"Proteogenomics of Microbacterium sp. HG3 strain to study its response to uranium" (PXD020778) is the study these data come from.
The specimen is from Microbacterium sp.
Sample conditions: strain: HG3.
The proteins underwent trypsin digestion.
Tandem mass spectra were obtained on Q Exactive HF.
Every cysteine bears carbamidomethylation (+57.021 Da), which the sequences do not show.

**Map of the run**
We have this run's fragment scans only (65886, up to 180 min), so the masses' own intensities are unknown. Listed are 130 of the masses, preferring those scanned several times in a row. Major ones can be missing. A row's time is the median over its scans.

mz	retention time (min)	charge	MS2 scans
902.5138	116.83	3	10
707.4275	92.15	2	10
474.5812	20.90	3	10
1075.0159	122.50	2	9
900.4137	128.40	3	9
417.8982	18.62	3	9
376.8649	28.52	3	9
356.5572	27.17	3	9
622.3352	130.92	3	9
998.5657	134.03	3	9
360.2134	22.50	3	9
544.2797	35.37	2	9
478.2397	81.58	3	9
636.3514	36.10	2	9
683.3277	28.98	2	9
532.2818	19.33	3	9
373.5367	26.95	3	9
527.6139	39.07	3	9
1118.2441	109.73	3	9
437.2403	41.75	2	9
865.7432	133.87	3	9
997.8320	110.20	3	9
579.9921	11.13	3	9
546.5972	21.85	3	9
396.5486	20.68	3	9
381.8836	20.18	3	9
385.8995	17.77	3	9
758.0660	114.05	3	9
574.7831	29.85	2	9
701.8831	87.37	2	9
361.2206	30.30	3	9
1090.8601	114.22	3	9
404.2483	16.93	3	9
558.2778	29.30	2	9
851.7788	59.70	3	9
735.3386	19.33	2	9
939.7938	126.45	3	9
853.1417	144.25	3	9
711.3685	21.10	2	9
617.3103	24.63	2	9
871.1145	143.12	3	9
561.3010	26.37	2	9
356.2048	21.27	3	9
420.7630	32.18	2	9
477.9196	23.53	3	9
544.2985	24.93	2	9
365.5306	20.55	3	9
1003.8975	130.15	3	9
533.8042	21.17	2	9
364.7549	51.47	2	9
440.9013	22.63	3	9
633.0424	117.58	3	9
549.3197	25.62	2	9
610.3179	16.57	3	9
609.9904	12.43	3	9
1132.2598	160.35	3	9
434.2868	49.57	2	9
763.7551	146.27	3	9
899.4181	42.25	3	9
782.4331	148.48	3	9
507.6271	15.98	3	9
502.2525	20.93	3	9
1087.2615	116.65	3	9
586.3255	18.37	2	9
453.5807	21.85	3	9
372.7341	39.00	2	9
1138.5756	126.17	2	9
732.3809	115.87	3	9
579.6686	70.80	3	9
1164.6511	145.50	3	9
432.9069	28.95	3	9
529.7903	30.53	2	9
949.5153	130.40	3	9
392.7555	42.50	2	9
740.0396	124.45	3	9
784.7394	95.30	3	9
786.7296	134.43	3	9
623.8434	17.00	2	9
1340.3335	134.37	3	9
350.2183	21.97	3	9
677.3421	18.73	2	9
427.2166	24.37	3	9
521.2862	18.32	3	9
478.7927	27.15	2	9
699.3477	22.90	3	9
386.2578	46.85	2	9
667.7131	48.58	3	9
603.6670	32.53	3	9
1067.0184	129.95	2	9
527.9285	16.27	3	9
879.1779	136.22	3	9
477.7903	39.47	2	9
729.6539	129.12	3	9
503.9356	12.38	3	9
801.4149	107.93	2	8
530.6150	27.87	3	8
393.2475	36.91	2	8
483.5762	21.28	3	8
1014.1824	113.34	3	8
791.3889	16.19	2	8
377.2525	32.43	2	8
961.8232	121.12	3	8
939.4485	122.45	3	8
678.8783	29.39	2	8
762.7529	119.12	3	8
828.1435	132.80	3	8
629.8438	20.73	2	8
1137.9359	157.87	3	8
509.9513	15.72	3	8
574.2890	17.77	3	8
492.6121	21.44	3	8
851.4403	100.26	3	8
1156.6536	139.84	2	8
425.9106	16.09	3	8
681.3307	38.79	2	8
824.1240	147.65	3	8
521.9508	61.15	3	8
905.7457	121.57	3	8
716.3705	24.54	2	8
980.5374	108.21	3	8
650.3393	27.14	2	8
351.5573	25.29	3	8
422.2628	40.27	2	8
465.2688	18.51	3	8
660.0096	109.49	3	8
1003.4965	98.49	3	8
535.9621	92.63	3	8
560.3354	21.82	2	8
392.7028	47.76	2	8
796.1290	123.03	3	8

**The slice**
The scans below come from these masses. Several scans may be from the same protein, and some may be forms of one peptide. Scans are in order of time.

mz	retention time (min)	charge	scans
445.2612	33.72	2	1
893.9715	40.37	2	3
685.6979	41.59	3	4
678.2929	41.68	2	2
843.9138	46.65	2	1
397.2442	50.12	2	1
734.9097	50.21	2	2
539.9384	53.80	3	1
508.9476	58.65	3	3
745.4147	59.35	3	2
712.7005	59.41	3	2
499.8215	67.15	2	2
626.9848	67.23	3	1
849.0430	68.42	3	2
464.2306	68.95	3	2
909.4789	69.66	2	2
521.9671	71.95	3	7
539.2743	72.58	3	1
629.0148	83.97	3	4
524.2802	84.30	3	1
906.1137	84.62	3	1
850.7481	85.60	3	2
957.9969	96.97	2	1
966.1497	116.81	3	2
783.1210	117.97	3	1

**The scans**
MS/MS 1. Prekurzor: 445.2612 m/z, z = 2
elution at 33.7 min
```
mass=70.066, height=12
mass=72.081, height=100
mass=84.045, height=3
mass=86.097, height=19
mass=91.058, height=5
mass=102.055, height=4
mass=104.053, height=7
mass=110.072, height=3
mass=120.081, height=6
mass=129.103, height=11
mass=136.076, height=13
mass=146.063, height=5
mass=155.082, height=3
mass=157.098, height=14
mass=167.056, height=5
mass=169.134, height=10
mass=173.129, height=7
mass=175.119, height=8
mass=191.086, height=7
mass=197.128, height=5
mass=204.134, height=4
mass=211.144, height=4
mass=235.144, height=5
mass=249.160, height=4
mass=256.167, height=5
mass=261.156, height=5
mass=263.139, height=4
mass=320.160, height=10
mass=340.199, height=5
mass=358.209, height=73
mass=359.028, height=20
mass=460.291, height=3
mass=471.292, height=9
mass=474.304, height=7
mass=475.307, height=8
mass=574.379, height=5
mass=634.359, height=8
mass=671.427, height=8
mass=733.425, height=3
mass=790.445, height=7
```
Shortlist: {"VGVYIPGGK": "99%"}
Fragment annotation: 70.066 is imm(P), 72.081 is imm(V), 86.097 is imm(L/I), 129.103 is a2, 136.076 is imm(Y), 155.082 is int. PG, 157.098 is b2, 204.134 is y2, 211.144 is int. IP, 235.144 is int. VY-CO, 256.167 is b3, 261.156 is y3, 263.139 is int. VY, 320.160 is int. GVY, 340.199 is y4-H2O, 358.209 is y4, 471.292 is y5, 634.359 is y6, 733.425 is y7, 790.445 is y8

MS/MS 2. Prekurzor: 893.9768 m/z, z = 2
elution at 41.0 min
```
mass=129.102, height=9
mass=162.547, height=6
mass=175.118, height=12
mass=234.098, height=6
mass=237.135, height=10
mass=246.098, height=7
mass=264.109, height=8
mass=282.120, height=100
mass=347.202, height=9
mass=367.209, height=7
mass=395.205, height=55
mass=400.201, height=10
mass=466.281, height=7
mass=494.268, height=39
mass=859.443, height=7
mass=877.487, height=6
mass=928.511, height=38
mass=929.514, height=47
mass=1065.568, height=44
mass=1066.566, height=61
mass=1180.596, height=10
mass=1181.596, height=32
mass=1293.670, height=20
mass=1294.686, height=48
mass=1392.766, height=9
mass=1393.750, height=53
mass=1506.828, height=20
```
Shortlist: {"GSHIVLDHPELLEATR": "99%"}
Fragment annotation: 175.118 is y1, 264.109 is b3-H2O, 282.120 is b3, 347.202 is y3, 367.209 is a4, 395.205 is b4, 494.268 is b5, 859.443 is b8, 928.511 is y8, 1065.568 is y9, 1180.596 is y10, 1293.670 is y11, 1392.766 is y12

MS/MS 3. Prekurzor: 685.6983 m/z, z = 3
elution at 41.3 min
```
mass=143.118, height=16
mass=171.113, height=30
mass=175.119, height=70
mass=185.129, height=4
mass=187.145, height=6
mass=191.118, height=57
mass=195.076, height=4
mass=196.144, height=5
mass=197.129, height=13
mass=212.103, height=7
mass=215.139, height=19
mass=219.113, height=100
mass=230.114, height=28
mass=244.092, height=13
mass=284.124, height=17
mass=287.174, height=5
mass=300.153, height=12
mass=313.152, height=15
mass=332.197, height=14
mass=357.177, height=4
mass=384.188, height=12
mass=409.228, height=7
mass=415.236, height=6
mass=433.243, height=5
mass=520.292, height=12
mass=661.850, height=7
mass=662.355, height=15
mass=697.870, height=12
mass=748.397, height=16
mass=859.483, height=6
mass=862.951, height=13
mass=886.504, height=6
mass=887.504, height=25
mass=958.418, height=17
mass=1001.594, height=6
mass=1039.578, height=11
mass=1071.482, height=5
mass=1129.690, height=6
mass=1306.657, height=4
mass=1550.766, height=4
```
Shortlist: {"FAITQTAPADYPTIRPHR": "90%"}
Fragment annotation: 175.119 is y1, 185.129 is int. AI, 187.145 is int. IT-CO, 191.118 is a2, 197.129 is int. IT-H2O, 212.103 is int. TQ-H2O, 215.139 is int. IT, 219.113 is b2, 230.114 is int. TQ, 284.124 is int. PAD, 332.197 is b3, 409.228 is y3, 415.236 is b4-H2O, 433.243 is b4, 520.292 is y8^2+, 661.850 is y11^2+, 662.355 is b6, 859.483 is y7-NH3, 1039.578 is y8

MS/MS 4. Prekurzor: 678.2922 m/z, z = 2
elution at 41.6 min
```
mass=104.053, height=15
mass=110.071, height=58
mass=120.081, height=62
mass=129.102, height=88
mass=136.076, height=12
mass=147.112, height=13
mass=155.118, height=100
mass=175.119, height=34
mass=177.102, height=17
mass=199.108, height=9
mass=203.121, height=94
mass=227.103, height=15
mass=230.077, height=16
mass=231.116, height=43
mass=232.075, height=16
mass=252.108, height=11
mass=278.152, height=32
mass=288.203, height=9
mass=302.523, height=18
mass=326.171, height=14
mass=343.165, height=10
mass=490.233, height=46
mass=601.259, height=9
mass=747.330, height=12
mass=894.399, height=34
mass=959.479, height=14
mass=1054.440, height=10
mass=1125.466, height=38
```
Shortlist: {"VMACFEQPDMK": "99%"}
Fragment annotation: 104.053 is imm(M), 120.081 is imm(F), 129.102 is y1-H2O, 147.112 is y1, 203.121 is a2, 231.116 is b2, 232.075 is int. AC, 278.152 is y2, 490.233 is y4, 601.259 is y5-NH3, 747.330 is y6, 894.399 is y7, 1125.466 is y9

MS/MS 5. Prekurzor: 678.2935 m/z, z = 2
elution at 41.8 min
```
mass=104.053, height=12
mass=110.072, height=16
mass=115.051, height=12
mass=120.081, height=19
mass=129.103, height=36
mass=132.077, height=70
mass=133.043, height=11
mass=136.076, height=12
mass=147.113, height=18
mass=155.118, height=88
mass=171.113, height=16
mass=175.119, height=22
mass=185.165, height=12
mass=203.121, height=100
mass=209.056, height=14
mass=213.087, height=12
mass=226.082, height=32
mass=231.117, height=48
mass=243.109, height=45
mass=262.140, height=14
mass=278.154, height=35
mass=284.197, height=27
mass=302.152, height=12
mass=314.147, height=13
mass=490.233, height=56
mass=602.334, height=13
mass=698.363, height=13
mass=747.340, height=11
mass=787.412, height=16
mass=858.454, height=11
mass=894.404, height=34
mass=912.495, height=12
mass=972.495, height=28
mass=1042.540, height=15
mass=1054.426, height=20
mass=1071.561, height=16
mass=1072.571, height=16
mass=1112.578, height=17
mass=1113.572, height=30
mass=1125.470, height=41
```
Same precursor as scan 4 and at about the same time. Recurring here: that scan's b2, y1, y2, y4, y6, y7 and y9.
Shortlist: {"VMACFEQPDMK": "99%"}
Fragment annotation: 104.053 is imm(M), 120.081 is imm(F), 129.103 is y1-H2O, 133.043 is imm(C(cam)), 147.113 is y1, 203.121 is a2, 231.117 is b2, 278.154 is y2, 302.152 is b3, 490.233 is y4, 747.340 is y6, 894.404 is y7, 1054.426 is y8, 1125.470 is y9

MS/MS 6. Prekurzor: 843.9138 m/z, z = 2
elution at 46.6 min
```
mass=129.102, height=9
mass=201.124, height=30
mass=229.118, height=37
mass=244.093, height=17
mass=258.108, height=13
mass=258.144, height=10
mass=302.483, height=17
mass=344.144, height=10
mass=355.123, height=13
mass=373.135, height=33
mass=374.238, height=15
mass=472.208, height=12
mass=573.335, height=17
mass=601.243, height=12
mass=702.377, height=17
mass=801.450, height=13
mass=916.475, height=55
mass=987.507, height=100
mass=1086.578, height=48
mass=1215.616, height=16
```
Shortlist: {"VEDGAEVADVEAQVQK": "99%"}
Fragment annotation: 129.102 is y1-H2O, 201.124 is a2, 229.118 is b2, 244.093 is int. DGA, 258.108 is int. GAE, 258.144 is y2-NH3, 344.144 is b3, 373.135 is int. EDGA, 374.238 is y3, 472.208 is b5, 573.335 is y5, 601.243 is b6, 702.377 is y6, 801.450 is y7, 916.475 is y8, 987.507 is y9, 1086.578 is y10, 1215.616 is y11

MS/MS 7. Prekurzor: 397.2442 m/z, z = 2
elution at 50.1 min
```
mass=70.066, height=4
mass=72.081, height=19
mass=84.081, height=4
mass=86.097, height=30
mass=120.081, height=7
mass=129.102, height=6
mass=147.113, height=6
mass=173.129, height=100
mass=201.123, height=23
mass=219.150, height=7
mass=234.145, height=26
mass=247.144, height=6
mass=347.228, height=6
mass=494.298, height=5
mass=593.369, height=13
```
Shortlist: {"SLVFLSK": "99%"}
Fragment annotation: 72.081 is imm(V), 84.081 is imm(K-NH3), 86.097 is imm(L/I), 120.081 is imm(F), 129.102 is y1-H2O, 147.113 is y1, 173.129 is a2, 201.123 is b2, 219.150 is int. VF-CO, 234.145 is y2, 247.144 is int. VF, 347.228 is y3, 494.298 is y4, 593.369 is y5

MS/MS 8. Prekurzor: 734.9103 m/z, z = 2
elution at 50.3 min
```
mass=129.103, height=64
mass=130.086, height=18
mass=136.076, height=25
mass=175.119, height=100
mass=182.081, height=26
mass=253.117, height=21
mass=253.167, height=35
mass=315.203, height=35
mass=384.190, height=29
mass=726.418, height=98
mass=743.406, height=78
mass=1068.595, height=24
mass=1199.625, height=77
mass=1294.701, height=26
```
Shortlist: {"IRVELDLTGAPER": "90%"}
Fragment annotation: 175.119 is y1, 253.167 is b2-NH3, 384.190 is y3-NH3, 726.418 is b6, 743.406 is y7, 1068.595 is b10, 1199.625 is y11, 1294.701 is b12

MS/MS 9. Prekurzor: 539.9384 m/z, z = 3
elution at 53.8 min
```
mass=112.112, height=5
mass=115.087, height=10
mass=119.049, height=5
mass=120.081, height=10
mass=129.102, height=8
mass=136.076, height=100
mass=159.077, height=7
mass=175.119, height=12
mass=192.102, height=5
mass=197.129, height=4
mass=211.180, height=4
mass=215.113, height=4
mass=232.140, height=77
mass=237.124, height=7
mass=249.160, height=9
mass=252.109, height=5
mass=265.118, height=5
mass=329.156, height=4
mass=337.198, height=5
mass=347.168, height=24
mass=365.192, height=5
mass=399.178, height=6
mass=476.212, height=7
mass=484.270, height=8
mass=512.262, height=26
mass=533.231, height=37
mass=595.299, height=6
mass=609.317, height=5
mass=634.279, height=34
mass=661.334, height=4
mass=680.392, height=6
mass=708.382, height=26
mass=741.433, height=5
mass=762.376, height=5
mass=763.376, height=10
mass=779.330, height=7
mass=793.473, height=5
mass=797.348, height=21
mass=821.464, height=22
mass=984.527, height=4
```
Shortlist: unknown

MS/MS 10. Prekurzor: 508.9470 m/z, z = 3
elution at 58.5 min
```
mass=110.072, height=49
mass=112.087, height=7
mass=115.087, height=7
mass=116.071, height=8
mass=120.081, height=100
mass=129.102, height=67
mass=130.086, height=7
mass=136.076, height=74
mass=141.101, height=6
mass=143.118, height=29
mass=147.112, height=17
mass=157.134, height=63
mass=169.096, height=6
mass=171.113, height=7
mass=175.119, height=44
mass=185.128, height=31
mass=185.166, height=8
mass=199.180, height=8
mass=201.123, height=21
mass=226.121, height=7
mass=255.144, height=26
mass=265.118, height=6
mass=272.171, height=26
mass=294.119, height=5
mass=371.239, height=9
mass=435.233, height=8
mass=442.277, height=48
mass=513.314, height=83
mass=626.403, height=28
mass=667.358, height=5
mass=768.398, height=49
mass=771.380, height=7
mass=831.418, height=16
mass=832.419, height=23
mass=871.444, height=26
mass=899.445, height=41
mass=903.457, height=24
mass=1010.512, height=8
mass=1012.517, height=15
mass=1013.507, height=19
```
Shortlist: {"GRELSPAGMLAAVPR": "99%"}
Fragment annotation: 112.087 is imm(R-NH3), 175.119 is y1, 255.144 is y2-NH3, 272.171 is y2, 371.239 is y3, 442.277 is y4, 513.314 is y5, 626.403 is y6, 768.398 is b8, 871.444 is a9, 899.445 is b9, 1012.517 is b10

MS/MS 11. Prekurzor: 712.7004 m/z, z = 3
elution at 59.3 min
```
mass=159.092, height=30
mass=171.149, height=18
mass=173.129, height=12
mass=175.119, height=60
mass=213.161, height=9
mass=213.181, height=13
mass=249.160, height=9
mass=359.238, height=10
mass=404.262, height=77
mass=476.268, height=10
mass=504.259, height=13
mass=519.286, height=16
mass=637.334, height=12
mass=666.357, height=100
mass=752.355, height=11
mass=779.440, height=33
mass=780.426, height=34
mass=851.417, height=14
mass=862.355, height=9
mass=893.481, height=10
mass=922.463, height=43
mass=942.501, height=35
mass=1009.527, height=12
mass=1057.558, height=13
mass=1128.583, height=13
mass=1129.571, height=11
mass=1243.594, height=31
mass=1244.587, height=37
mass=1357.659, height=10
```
Shortlist: {"KSLWQHLDADYIFDKTR": "99%"}
Fragment annotation: 159.092 is imm(W), 175.119 is y1, 404.262 is y3, 519.286 is y4, 666.357 is y5, 779.440 is y6, 780.426 is b6, 922.463 is b15-NH3^2+, 942.501 is y7, 1128.583 is y9, 1243.594 is y10, 1244.587 is y10 M+1, 1357.659 is b11

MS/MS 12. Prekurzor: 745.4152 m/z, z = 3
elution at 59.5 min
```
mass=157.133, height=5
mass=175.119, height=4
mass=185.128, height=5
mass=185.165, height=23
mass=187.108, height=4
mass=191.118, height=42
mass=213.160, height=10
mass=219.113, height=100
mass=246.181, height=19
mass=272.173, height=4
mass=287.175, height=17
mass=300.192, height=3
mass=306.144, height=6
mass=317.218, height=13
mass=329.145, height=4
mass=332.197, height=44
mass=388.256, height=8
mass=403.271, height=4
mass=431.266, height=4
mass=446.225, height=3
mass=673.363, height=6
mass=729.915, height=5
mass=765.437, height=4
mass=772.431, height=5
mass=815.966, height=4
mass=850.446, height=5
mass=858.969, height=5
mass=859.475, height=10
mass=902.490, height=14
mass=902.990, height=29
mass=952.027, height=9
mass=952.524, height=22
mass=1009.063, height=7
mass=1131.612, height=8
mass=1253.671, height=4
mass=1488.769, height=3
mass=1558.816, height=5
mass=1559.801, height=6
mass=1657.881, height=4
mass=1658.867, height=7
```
Shortlist: {"FAIVSSTAVARPLAGGANYAAVK": "90%"}
Fragment annotation: 157.133 is int. AI-CO, 185.128 is int. AI, 185.165 is int. IV-CO, 187.108 is int. VS, 191.118 is a2, 213.160 is int. IV, 219.113 is b2, 246.181 is y2, 300.192 is y3-NH3, 306.144 is int. YAA, 317.218 is y3, 332.197 is b3, 388.256 is y4, 403.271 is a4, 431.266 is b4, 850.446 is y9, 858.969 is y18^2+, 902.490 is y19^2+, 902.990 is y19^2+ M+1, 952.027 is y20^2+, 1131.612 is y12

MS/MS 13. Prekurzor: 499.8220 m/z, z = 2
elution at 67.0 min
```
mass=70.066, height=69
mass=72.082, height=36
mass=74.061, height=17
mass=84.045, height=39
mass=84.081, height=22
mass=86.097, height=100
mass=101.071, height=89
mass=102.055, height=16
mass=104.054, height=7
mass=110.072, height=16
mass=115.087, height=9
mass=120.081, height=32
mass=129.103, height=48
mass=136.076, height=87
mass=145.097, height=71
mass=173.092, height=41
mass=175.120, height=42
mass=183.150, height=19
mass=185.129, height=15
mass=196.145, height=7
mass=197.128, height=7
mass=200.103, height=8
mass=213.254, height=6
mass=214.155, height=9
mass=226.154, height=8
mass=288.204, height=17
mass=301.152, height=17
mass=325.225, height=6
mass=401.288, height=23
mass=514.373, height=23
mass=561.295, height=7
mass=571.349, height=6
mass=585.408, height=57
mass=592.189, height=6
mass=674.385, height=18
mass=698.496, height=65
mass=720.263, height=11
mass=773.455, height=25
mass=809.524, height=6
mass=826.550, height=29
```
Shortlist: {"TAQLALLLR": "99%"}
Fragment annotation: 74.061 is a1, 84.045 is imm(Q-NH3), 86.097 is imm(L/I), 101.071 is imm(Q), 145.097 is a2, 173.092 is b2, 175.120 is y1, 185.129 is int. LA, 200.103 is int. AQ, 288.204 is y2, 301.152 is b3, 401.288 is y3, 514.373 is y4, 585.408 is y5, 698.496 is y6, 809.524 is y7-NH3, 826.550 is y7

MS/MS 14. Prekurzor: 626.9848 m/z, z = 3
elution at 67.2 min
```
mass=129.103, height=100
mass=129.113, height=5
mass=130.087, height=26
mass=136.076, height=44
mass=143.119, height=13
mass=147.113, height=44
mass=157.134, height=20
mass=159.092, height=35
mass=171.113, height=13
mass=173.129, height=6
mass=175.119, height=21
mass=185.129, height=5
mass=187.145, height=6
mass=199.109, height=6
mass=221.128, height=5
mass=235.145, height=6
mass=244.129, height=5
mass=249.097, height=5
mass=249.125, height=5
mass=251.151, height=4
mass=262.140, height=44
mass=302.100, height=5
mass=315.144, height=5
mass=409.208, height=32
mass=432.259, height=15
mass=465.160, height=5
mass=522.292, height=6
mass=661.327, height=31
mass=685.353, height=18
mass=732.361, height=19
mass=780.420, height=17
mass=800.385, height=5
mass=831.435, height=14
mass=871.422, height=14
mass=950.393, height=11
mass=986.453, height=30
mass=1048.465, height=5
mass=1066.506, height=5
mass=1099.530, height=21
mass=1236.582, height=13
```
Compared with scan 11, this peptide measures about 257.15 Da lighter. Recurring here: scan 11's b6. Shifted by that mass: scan 11's y3 to 147.113 (y1 here), y4 to 262.140 (y2 here), y5 to 409.208 (y3 here), y6 to 522.292 (y4 here), y7 to 685.353 (y5 here).
Shortlist: {"KSLWQHLDADYIFDK": "99%"}
Fragment annotation: 129.103 is y1-H2O, 130.087 is y1-NH3, 136.076 is imm(Y), 147.113 is y1, 159.092 is imm(W), 199.109 is b2-NH3, 244.129 is y2-H2O, 251.151 is int. HL, 262.140 is y2, 302.100 is int. DAD, 315.144 is int. WQ, 409.208 is y3, 465.160 is int. DADY, 522.292 is y4, 685.353 is y5, 780.420 is b6, 800.385 is y6, 871.422 is y7, 986.453 is y8, 1099.530 is y9, 1236.582 is y10

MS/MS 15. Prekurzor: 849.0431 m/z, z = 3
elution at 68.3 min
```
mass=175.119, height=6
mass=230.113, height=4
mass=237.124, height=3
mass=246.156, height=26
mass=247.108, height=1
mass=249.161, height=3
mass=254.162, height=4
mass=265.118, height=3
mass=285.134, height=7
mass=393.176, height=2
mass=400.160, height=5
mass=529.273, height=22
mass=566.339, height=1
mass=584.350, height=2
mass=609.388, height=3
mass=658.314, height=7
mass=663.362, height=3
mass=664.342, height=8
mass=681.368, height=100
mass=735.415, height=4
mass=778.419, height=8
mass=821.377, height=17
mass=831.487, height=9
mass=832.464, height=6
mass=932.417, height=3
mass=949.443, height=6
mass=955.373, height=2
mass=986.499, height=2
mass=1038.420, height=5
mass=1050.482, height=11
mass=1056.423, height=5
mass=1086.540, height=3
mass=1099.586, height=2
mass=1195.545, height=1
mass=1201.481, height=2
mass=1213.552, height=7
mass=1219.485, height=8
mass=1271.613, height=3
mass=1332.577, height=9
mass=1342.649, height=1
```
Shortlist: {"FHDPVDDETYLYTQYEPADAR": "99%"}
Fragment annotation: 175.119 is y1, 230.113 is int. TQ, 237.124 is int. TY-CO, 246.156 is y2, 247.108 is int. TY-H2O, 265.118 is int. TY, 285.134 is b2, 393.176 is int. YTQ, 400.160 is b3, 529.273 is y5, 658.314 is y6, 821.377 is y7, 932.417 is y8-NH3, 949.443 is y8, 955.373 is b8, 1038.420 is b9-H2O, 1050.482 is y9, 1056.423 is b9, 1195.545 is y10-H2O, 1201.481 is b10-H2O, 1213.552 is y10, 1219.485 is b10, 1332.577 is b11

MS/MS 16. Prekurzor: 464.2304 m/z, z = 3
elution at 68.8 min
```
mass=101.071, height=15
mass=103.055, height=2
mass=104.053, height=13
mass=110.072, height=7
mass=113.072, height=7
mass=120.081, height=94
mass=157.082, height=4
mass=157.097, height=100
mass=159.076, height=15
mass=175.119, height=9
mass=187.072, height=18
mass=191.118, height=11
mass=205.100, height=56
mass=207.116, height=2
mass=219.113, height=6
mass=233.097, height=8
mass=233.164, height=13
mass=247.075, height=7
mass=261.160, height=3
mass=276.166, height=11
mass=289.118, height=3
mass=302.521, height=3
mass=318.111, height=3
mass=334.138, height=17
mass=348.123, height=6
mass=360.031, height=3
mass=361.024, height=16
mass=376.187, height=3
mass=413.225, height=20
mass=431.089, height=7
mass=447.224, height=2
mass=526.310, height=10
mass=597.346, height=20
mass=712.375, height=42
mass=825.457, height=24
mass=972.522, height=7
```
Shortlist: {"TMDAFLDALHTR": "99%"}
Fragment annotation: 104.053 is imm(M), 110.072 is imm(H), 120.081 is imm(F), 159.076 is int. DA-CO, 175.119 is y1, 187.072 is int. DA, 191.118 is int. AF-CO, 205.100 is a2, 207.116 is y3^2+, 219.113 is int. AF, 233.097 is b2, 233.164 is int. FL-CO, 247.075 is int. MD, 261.160 is int. FL, 276.166 is y2, 318.111 is int. MDA, 334.138 is int. DAF, 348.123 is b3, 376.187 is int. FLD, 413.225 is y3, 447.224 is int. DAFL, 526.310 is y4, 597.346 is y5, 712.375 is y6, 825.457 is y7, 972.522 is y8

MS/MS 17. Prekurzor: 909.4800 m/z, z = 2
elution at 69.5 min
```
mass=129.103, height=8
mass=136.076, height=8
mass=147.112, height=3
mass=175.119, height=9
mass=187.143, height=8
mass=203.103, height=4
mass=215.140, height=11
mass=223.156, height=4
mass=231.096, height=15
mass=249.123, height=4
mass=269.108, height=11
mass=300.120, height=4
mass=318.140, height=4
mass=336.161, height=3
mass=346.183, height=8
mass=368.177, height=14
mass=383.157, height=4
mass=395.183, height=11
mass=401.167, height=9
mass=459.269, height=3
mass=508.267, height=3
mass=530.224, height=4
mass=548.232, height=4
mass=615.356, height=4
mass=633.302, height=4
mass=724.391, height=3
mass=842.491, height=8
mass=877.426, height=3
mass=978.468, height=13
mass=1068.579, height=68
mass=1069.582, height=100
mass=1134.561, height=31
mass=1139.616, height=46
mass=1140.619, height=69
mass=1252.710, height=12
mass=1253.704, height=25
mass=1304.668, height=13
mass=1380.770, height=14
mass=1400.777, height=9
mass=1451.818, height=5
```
Shortlist: {"TESTFIAPEQVGVLGGGR": "90%"}
Fragment annotation: 175.119 is y1, 203.103 is a2, 231.096 is b2, 300.120 is b3-H2O, 346.183 is y4, 401.167 is b4-H2O, 459.269 is y5, 548.232 is b5-H2O, 615.356 is y7, 842.491 is y9, 1068.579 is y11, 1139.616 is y12, 1252.710 is y13

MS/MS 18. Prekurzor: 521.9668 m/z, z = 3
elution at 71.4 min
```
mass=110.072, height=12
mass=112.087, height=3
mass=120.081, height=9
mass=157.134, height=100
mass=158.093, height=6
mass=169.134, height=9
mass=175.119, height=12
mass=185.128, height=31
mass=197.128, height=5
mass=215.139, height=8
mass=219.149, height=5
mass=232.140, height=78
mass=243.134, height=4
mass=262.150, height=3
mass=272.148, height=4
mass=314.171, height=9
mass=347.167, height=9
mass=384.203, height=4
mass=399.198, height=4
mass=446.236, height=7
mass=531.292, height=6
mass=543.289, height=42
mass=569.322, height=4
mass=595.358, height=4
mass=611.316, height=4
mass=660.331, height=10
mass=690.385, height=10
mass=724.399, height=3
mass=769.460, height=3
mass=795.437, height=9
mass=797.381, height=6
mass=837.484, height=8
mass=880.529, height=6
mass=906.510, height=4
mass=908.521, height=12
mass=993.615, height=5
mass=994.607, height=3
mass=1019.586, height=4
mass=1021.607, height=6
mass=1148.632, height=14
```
Shortlist: {"AIEIPRDLLPVDGR": "99%"}
Fragment annotation: 112.087 is imm(R-NH3), 157.134 is a2, 158.093 is y1-NH3, 169.134 is int. PV-CO, 175.119 is y1, 185.128 is b2, 197.128 is int. PV, 215.139 is int. IE-CO, 232.140 is y2, 243.134 is int. IE, 272.148 is y5^2+, 314.171 is b3, 347.167 is y3, 446.236 is y4, 543.289 is y5, 569.322 is y10^2+, 595.358 is int. PRDLL, 690.385 is y12^2+, 769.460 is y7, 795.437 is b7, 880.529 is a8, 908.521 is b8, 993.615 is a9, 1021.607 is b9

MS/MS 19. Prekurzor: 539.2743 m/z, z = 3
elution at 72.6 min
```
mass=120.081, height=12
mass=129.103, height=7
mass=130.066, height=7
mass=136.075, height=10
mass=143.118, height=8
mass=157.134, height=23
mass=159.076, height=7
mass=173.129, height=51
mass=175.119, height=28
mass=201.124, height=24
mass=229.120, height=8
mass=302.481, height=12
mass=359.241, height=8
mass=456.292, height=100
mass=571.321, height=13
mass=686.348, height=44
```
Shortlist: {"TVEESLSAIDDPLAR": "90%"}
Fragment annotation: 159.076 is int. SA, 173.129 is a2, 175.119 is y1, 201.124 is b2, 229.120 is int. VE, 359.241 is y3, 456.292 is y4, 571.321 is y5, 686.348 is y6

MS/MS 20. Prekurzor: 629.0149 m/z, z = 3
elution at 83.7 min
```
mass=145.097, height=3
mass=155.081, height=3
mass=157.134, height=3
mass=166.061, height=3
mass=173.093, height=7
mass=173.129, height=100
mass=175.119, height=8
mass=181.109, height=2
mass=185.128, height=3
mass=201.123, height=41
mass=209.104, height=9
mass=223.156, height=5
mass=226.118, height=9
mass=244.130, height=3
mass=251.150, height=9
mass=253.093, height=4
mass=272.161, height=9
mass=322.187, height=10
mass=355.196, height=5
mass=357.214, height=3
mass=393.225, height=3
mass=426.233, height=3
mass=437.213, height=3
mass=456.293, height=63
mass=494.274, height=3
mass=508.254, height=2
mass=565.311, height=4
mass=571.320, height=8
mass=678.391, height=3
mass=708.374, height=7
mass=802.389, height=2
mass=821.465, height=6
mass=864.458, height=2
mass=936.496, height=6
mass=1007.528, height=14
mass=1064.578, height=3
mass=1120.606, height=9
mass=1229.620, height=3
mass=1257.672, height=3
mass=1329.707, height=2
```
Shortlist: {"SLATAIAHLADIHDPLAR": "99%"}
Fragment annotation: 145.097 is int. AT-CO, 155.081 is int. AT-H2O, 157.134 is int. LA-CO, 173.093 is int. AT, 173.129 is a2, 175.119 is y1, 181.109 is int. AH-CO, 185.128 is int. LA, 201.123 is b2, 209.104 is int. AH, 223.156 is int. HL-CO, 226.118 is int. ATA-H2O, 244.130 is int. ATA, 251.150 is int. HL, 253.093 is int. HD, 272.161 is b3, 322.187 is int. IAH, 355.196 is b4-H2O, 357.214 is int. LATA, 393.225 is int. AIAH, 426.233 is b5-H2O, 437.213 is int. HLAD, 456.293 is y4, 571.320 is y5, 708.374 is y6, 821.465 is y7, 936.496 is y8, 1007.528 is y9, 1064.578 is b11, 1120.606 is y10, 1257.672 is y11

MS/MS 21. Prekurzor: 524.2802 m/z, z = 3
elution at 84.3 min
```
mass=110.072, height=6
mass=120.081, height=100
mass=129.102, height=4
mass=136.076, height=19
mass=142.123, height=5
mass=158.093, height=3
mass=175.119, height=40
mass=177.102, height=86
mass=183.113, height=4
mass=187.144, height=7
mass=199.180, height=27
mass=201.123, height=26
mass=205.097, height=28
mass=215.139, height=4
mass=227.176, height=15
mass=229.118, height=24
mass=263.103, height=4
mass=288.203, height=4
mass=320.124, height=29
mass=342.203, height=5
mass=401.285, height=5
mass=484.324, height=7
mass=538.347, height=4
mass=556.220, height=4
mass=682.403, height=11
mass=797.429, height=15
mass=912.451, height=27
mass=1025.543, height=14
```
Shortlist: {"GFDLLLDDGSHLIR": "99%"}
Fragment annotation: 110.072 is imm(H), 120.081 is imm(F), 158.093 is y1-NH3, 175.119 is y1, 177.102 is a2, 199.180 is int. LL-CO, 201.123 is int. DL-CO, 205.097 is b2, 227.176 is int. LL, 229.118 is int. DL, 263.103 is int. FD, 288.203 is y2, 320.124 is b3, 342.203 is int. DLL, 401.285 is y3, 538.347 is y4, 682.403 is y6, 797.429 is y7, 912.451 is y8, 1025.543 is y9

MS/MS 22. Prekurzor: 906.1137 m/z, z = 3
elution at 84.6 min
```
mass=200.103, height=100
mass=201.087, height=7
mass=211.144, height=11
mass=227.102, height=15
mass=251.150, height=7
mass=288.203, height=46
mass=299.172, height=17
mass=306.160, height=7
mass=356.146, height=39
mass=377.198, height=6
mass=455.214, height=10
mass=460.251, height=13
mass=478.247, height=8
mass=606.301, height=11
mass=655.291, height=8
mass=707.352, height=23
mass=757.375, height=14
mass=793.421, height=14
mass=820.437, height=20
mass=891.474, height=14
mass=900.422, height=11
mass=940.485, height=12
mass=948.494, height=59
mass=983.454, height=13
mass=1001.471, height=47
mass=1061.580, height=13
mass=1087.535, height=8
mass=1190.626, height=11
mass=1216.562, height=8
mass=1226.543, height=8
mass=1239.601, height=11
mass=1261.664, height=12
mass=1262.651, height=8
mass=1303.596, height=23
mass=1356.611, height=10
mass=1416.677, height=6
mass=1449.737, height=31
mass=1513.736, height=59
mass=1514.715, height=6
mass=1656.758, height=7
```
Shortlist: {"HIATYDQATPEEVAEIGALTQTAMR": "99%"}
Fragment annotation: 251.150 is b2, 306.160 is y2, 356.146 is int. PEE, 377.198 is y3, 455.214 is int. PEEV, 478.247 is y4, 606.301 is y5, 655.291 is int. PEEVAE, 707.352 is y6, 820.437 is y7, 891.474 is y8, 900.422 is b8, 948.494 is y9, 983.454 is b9-H2O, 1001.471 is b9, 1061.580 is y10, 1190.626 is y11, 1261.664 is y12, 1356.611 is b12
Apparently also in the isolation window: AQVPLSEM(ox)FGYIGDLR (2+, m/z 906.45): 200.103 is b2, 288.203 is y2, 299.172 is b3, 460.251 is y4, 793.421 is y7, 940.485 is y8, 1216.562 is y10, 1303.596 is y11, 1416.677 is y12, 1513.736 is y13

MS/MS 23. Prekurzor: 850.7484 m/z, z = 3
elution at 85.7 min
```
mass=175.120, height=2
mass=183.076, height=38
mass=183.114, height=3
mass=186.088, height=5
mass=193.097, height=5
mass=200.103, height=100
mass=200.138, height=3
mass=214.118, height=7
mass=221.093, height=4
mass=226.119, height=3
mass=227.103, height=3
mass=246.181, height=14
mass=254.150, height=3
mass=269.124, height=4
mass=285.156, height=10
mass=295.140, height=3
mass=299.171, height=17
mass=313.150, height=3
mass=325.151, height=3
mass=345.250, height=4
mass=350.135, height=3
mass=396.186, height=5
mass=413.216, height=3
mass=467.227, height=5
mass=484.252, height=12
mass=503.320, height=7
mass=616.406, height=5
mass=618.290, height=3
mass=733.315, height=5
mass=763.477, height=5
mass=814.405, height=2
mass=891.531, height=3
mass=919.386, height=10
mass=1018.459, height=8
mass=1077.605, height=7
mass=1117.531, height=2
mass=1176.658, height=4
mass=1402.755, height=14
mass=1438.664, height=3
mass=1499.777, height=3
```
Shortlist: unidentified

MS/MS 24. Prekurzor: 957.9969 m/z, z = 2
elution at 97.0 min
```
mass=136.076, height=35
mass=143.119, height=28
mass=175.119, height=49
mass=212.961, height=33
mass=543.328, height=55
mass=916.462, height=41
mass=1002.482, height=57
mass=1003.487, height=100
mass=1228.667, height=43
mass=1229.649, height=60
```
Shortlist: {"ESGIDAILISAADDAPTVR selected as M+1": "55%", "ETGIDAVLISAADDAPTVR selected as M+1": "5%", "something unlisted": "40%"}
Different peptides fit this precursor.
Fragment annotation under the best match: 175.119 is y1, 543.328 is y5, 1002.482 is y10, 1003.487 is y10 M+1, 1228.667 is y12

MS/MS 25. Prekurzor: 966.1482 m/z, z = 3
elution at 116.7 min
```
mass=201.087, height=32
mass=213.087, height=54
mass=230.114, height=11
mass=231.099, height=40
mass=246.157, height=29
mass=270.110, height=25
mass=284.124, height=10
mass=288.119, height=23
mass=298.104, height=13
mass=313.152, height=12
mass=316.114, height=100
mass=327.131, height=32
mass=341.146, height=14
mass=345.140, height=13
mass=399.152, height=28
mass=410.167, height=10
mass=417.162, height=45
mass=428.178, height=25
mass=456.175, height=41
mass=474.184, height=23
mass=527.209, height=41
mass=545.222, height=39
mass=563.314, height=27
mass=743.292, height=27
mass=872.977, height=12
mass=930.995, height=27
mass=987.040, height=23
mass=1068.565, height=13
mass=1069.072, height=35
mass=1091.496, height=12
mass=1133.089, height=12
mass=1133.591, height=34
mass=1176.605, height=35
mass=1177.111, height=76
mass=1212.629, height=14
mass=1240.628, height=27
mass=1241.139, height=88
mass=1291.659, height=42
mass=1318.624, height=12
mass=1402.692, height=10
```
Shortlist: {"DAETGASEYIDLVLGNIGRETESTTVR": "45%", "DAETGASEYLDLVLGNIGRETESTTVR": "45%"}
The sequence fits with Ile and with Leu.
Fragment annotation under the best match: 201.087 is int. AE, 213.087 is int. ET-H2O, 230.114 is int. TGA, 231.099 is int. ET, 288.119 is a3, 298.104 is b3-H2O, 316.114 is b3, 345.140 is int. GASE, 399.152 is b4-H2O, 417.162 is b4, 456.175 is b5-H2O, 474.184 is b5, 527.209 is b6-H2O, 545.222 is b6, 563.314 is y5, 743.292 is b8-H2O, 872.977 is y16^2+, 987.040 is y18^2+, 1068.565 is y19^2+, 1133.089 is y20^2+, 1176.605 is y21^2+, 1177.111 is y21^2+ M+1, 1240.628 is y23^2+, 1402.692 is y13-NH3

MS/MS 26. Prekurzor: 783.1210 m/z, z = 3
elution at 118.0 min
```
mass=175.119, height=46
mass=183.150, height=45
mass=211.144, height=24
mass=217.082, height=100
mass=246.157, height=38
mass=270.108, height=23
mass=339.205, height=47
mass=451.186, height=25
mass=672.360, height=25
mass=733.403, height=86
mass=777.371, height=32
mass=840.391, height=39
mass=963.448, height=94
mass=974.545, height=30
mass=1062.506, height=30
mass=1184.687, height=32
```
Shortlist: {"IDTATAVLPLPAPLQLGAMTVVR": "60%", "something unlisted": "40%"}
Fragment annotation: 175.119 is y1, 339.205 is int. PLQ, 672.360 is b7, 733.403 is y7, 974.545 is y9, 1184.687 is y11

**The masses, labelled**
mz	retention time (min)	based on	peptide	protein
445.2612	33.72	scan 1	VGVYIPGGK	hisD
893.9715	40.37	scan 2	GSHIVLDHPELLEATR	-
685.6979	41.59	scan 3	FAITQTAPADYPTIRPHR	Aminopeptidase N (A0A4Y4B5H3)
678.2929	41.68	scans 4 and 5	VMACFEQPDMK	pepN
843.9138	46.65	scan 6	VEDGAEVADVEAQVQK	-
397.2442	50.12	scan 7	SLVFLSK	-
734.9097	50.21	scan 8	IRVELDLTGAPER	pepN
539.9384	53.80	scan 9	not assigned	-
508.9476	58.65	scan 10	GRELSPAGMLAAVPR	hisD
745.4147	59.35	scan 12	FAIVSSTAVARPLAGGANYAAVK	-
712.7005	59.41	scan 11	KSLWQHLDADYIFDKTR	Aminopeptidase N (A0A4Y4B5H3)
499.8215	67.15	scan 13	TAQLALLLR	Adenosylhomocysteinase (A0AAD3ZYW1)
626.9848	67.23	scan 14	KSLWQHLDADYIFDK	Aminopeptidase N (A0A4Y4B5H3)
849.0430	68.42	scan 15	FHDPVDDETYLYTQYEPADAR	pepN
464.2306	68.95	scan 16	TMDAFLDALHTR	GntR family transcriptional regulator (A0AAD3X1N3)
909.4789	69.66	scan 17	TESTFIAPEQVGVLGGGR	-
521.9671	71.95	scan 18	AIEIPRDLLPVDGR	-
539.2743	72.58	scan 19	TVEESLSAIDDPLAR	pepN
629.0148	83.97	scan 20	SLATAIAHLADIHDPLAR	Aminopeptidase N (A0A4Y4B5H3)
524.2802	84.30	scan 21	GFDLLLDDGSHLIR	Adenosylhomocysteinase (A0AAD3ZYW1)
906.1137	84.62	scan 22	HIATYDQATPEEVAEIGALTQTAMR	-
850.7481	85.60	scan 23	not assigned	-
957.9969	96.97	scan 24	ESGIDAILISAADDAPTVR selected as M+1 (uncertain)	-
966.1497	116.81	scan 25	DAETGASEYIDLVLGNIGRETESTTVR (I or L uncertain)	Aminopeptidase N (A0A4Y4B5H3)
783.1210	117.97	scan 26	IDTATAVLPLPAPLQLGAMTVVR (uncertain)	-

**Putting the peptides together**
- Scans 1 and 10: 2 peptides of Histidinol dehydrogenase (hisD, A0AAD3X611, Microbacterium maritypicum). These scans cover residues 8-22 and 125-133 of its 434 residues.
- Scans 3, 11, 14, 20 and 25: 5 peptides of Aminopeptidase N (MLI01_08370, A0A4Y4B5H3, Microbacterium maritypicum). These scans cover residues 221-237, 470-487, 547-564 and 577-603 of its 850 residues.
- Scans 4, 5, 8, 15 and 19: 4 peptides of Aminopeptidase N (pepN, A0AAD3X676, Microbacterium maritypicum). These scans cover residues 23-35, 112-132, 134-144 and 535-549 of its 829 residues.
- Scans 13 and 21: 2 peptides of Adenosylhomocysteinase (F6W70_00110, A0AAD3ZYW1, Microbacterium maritypicum). These scans cover residues 121-129 and 181-194 of its 480 residues.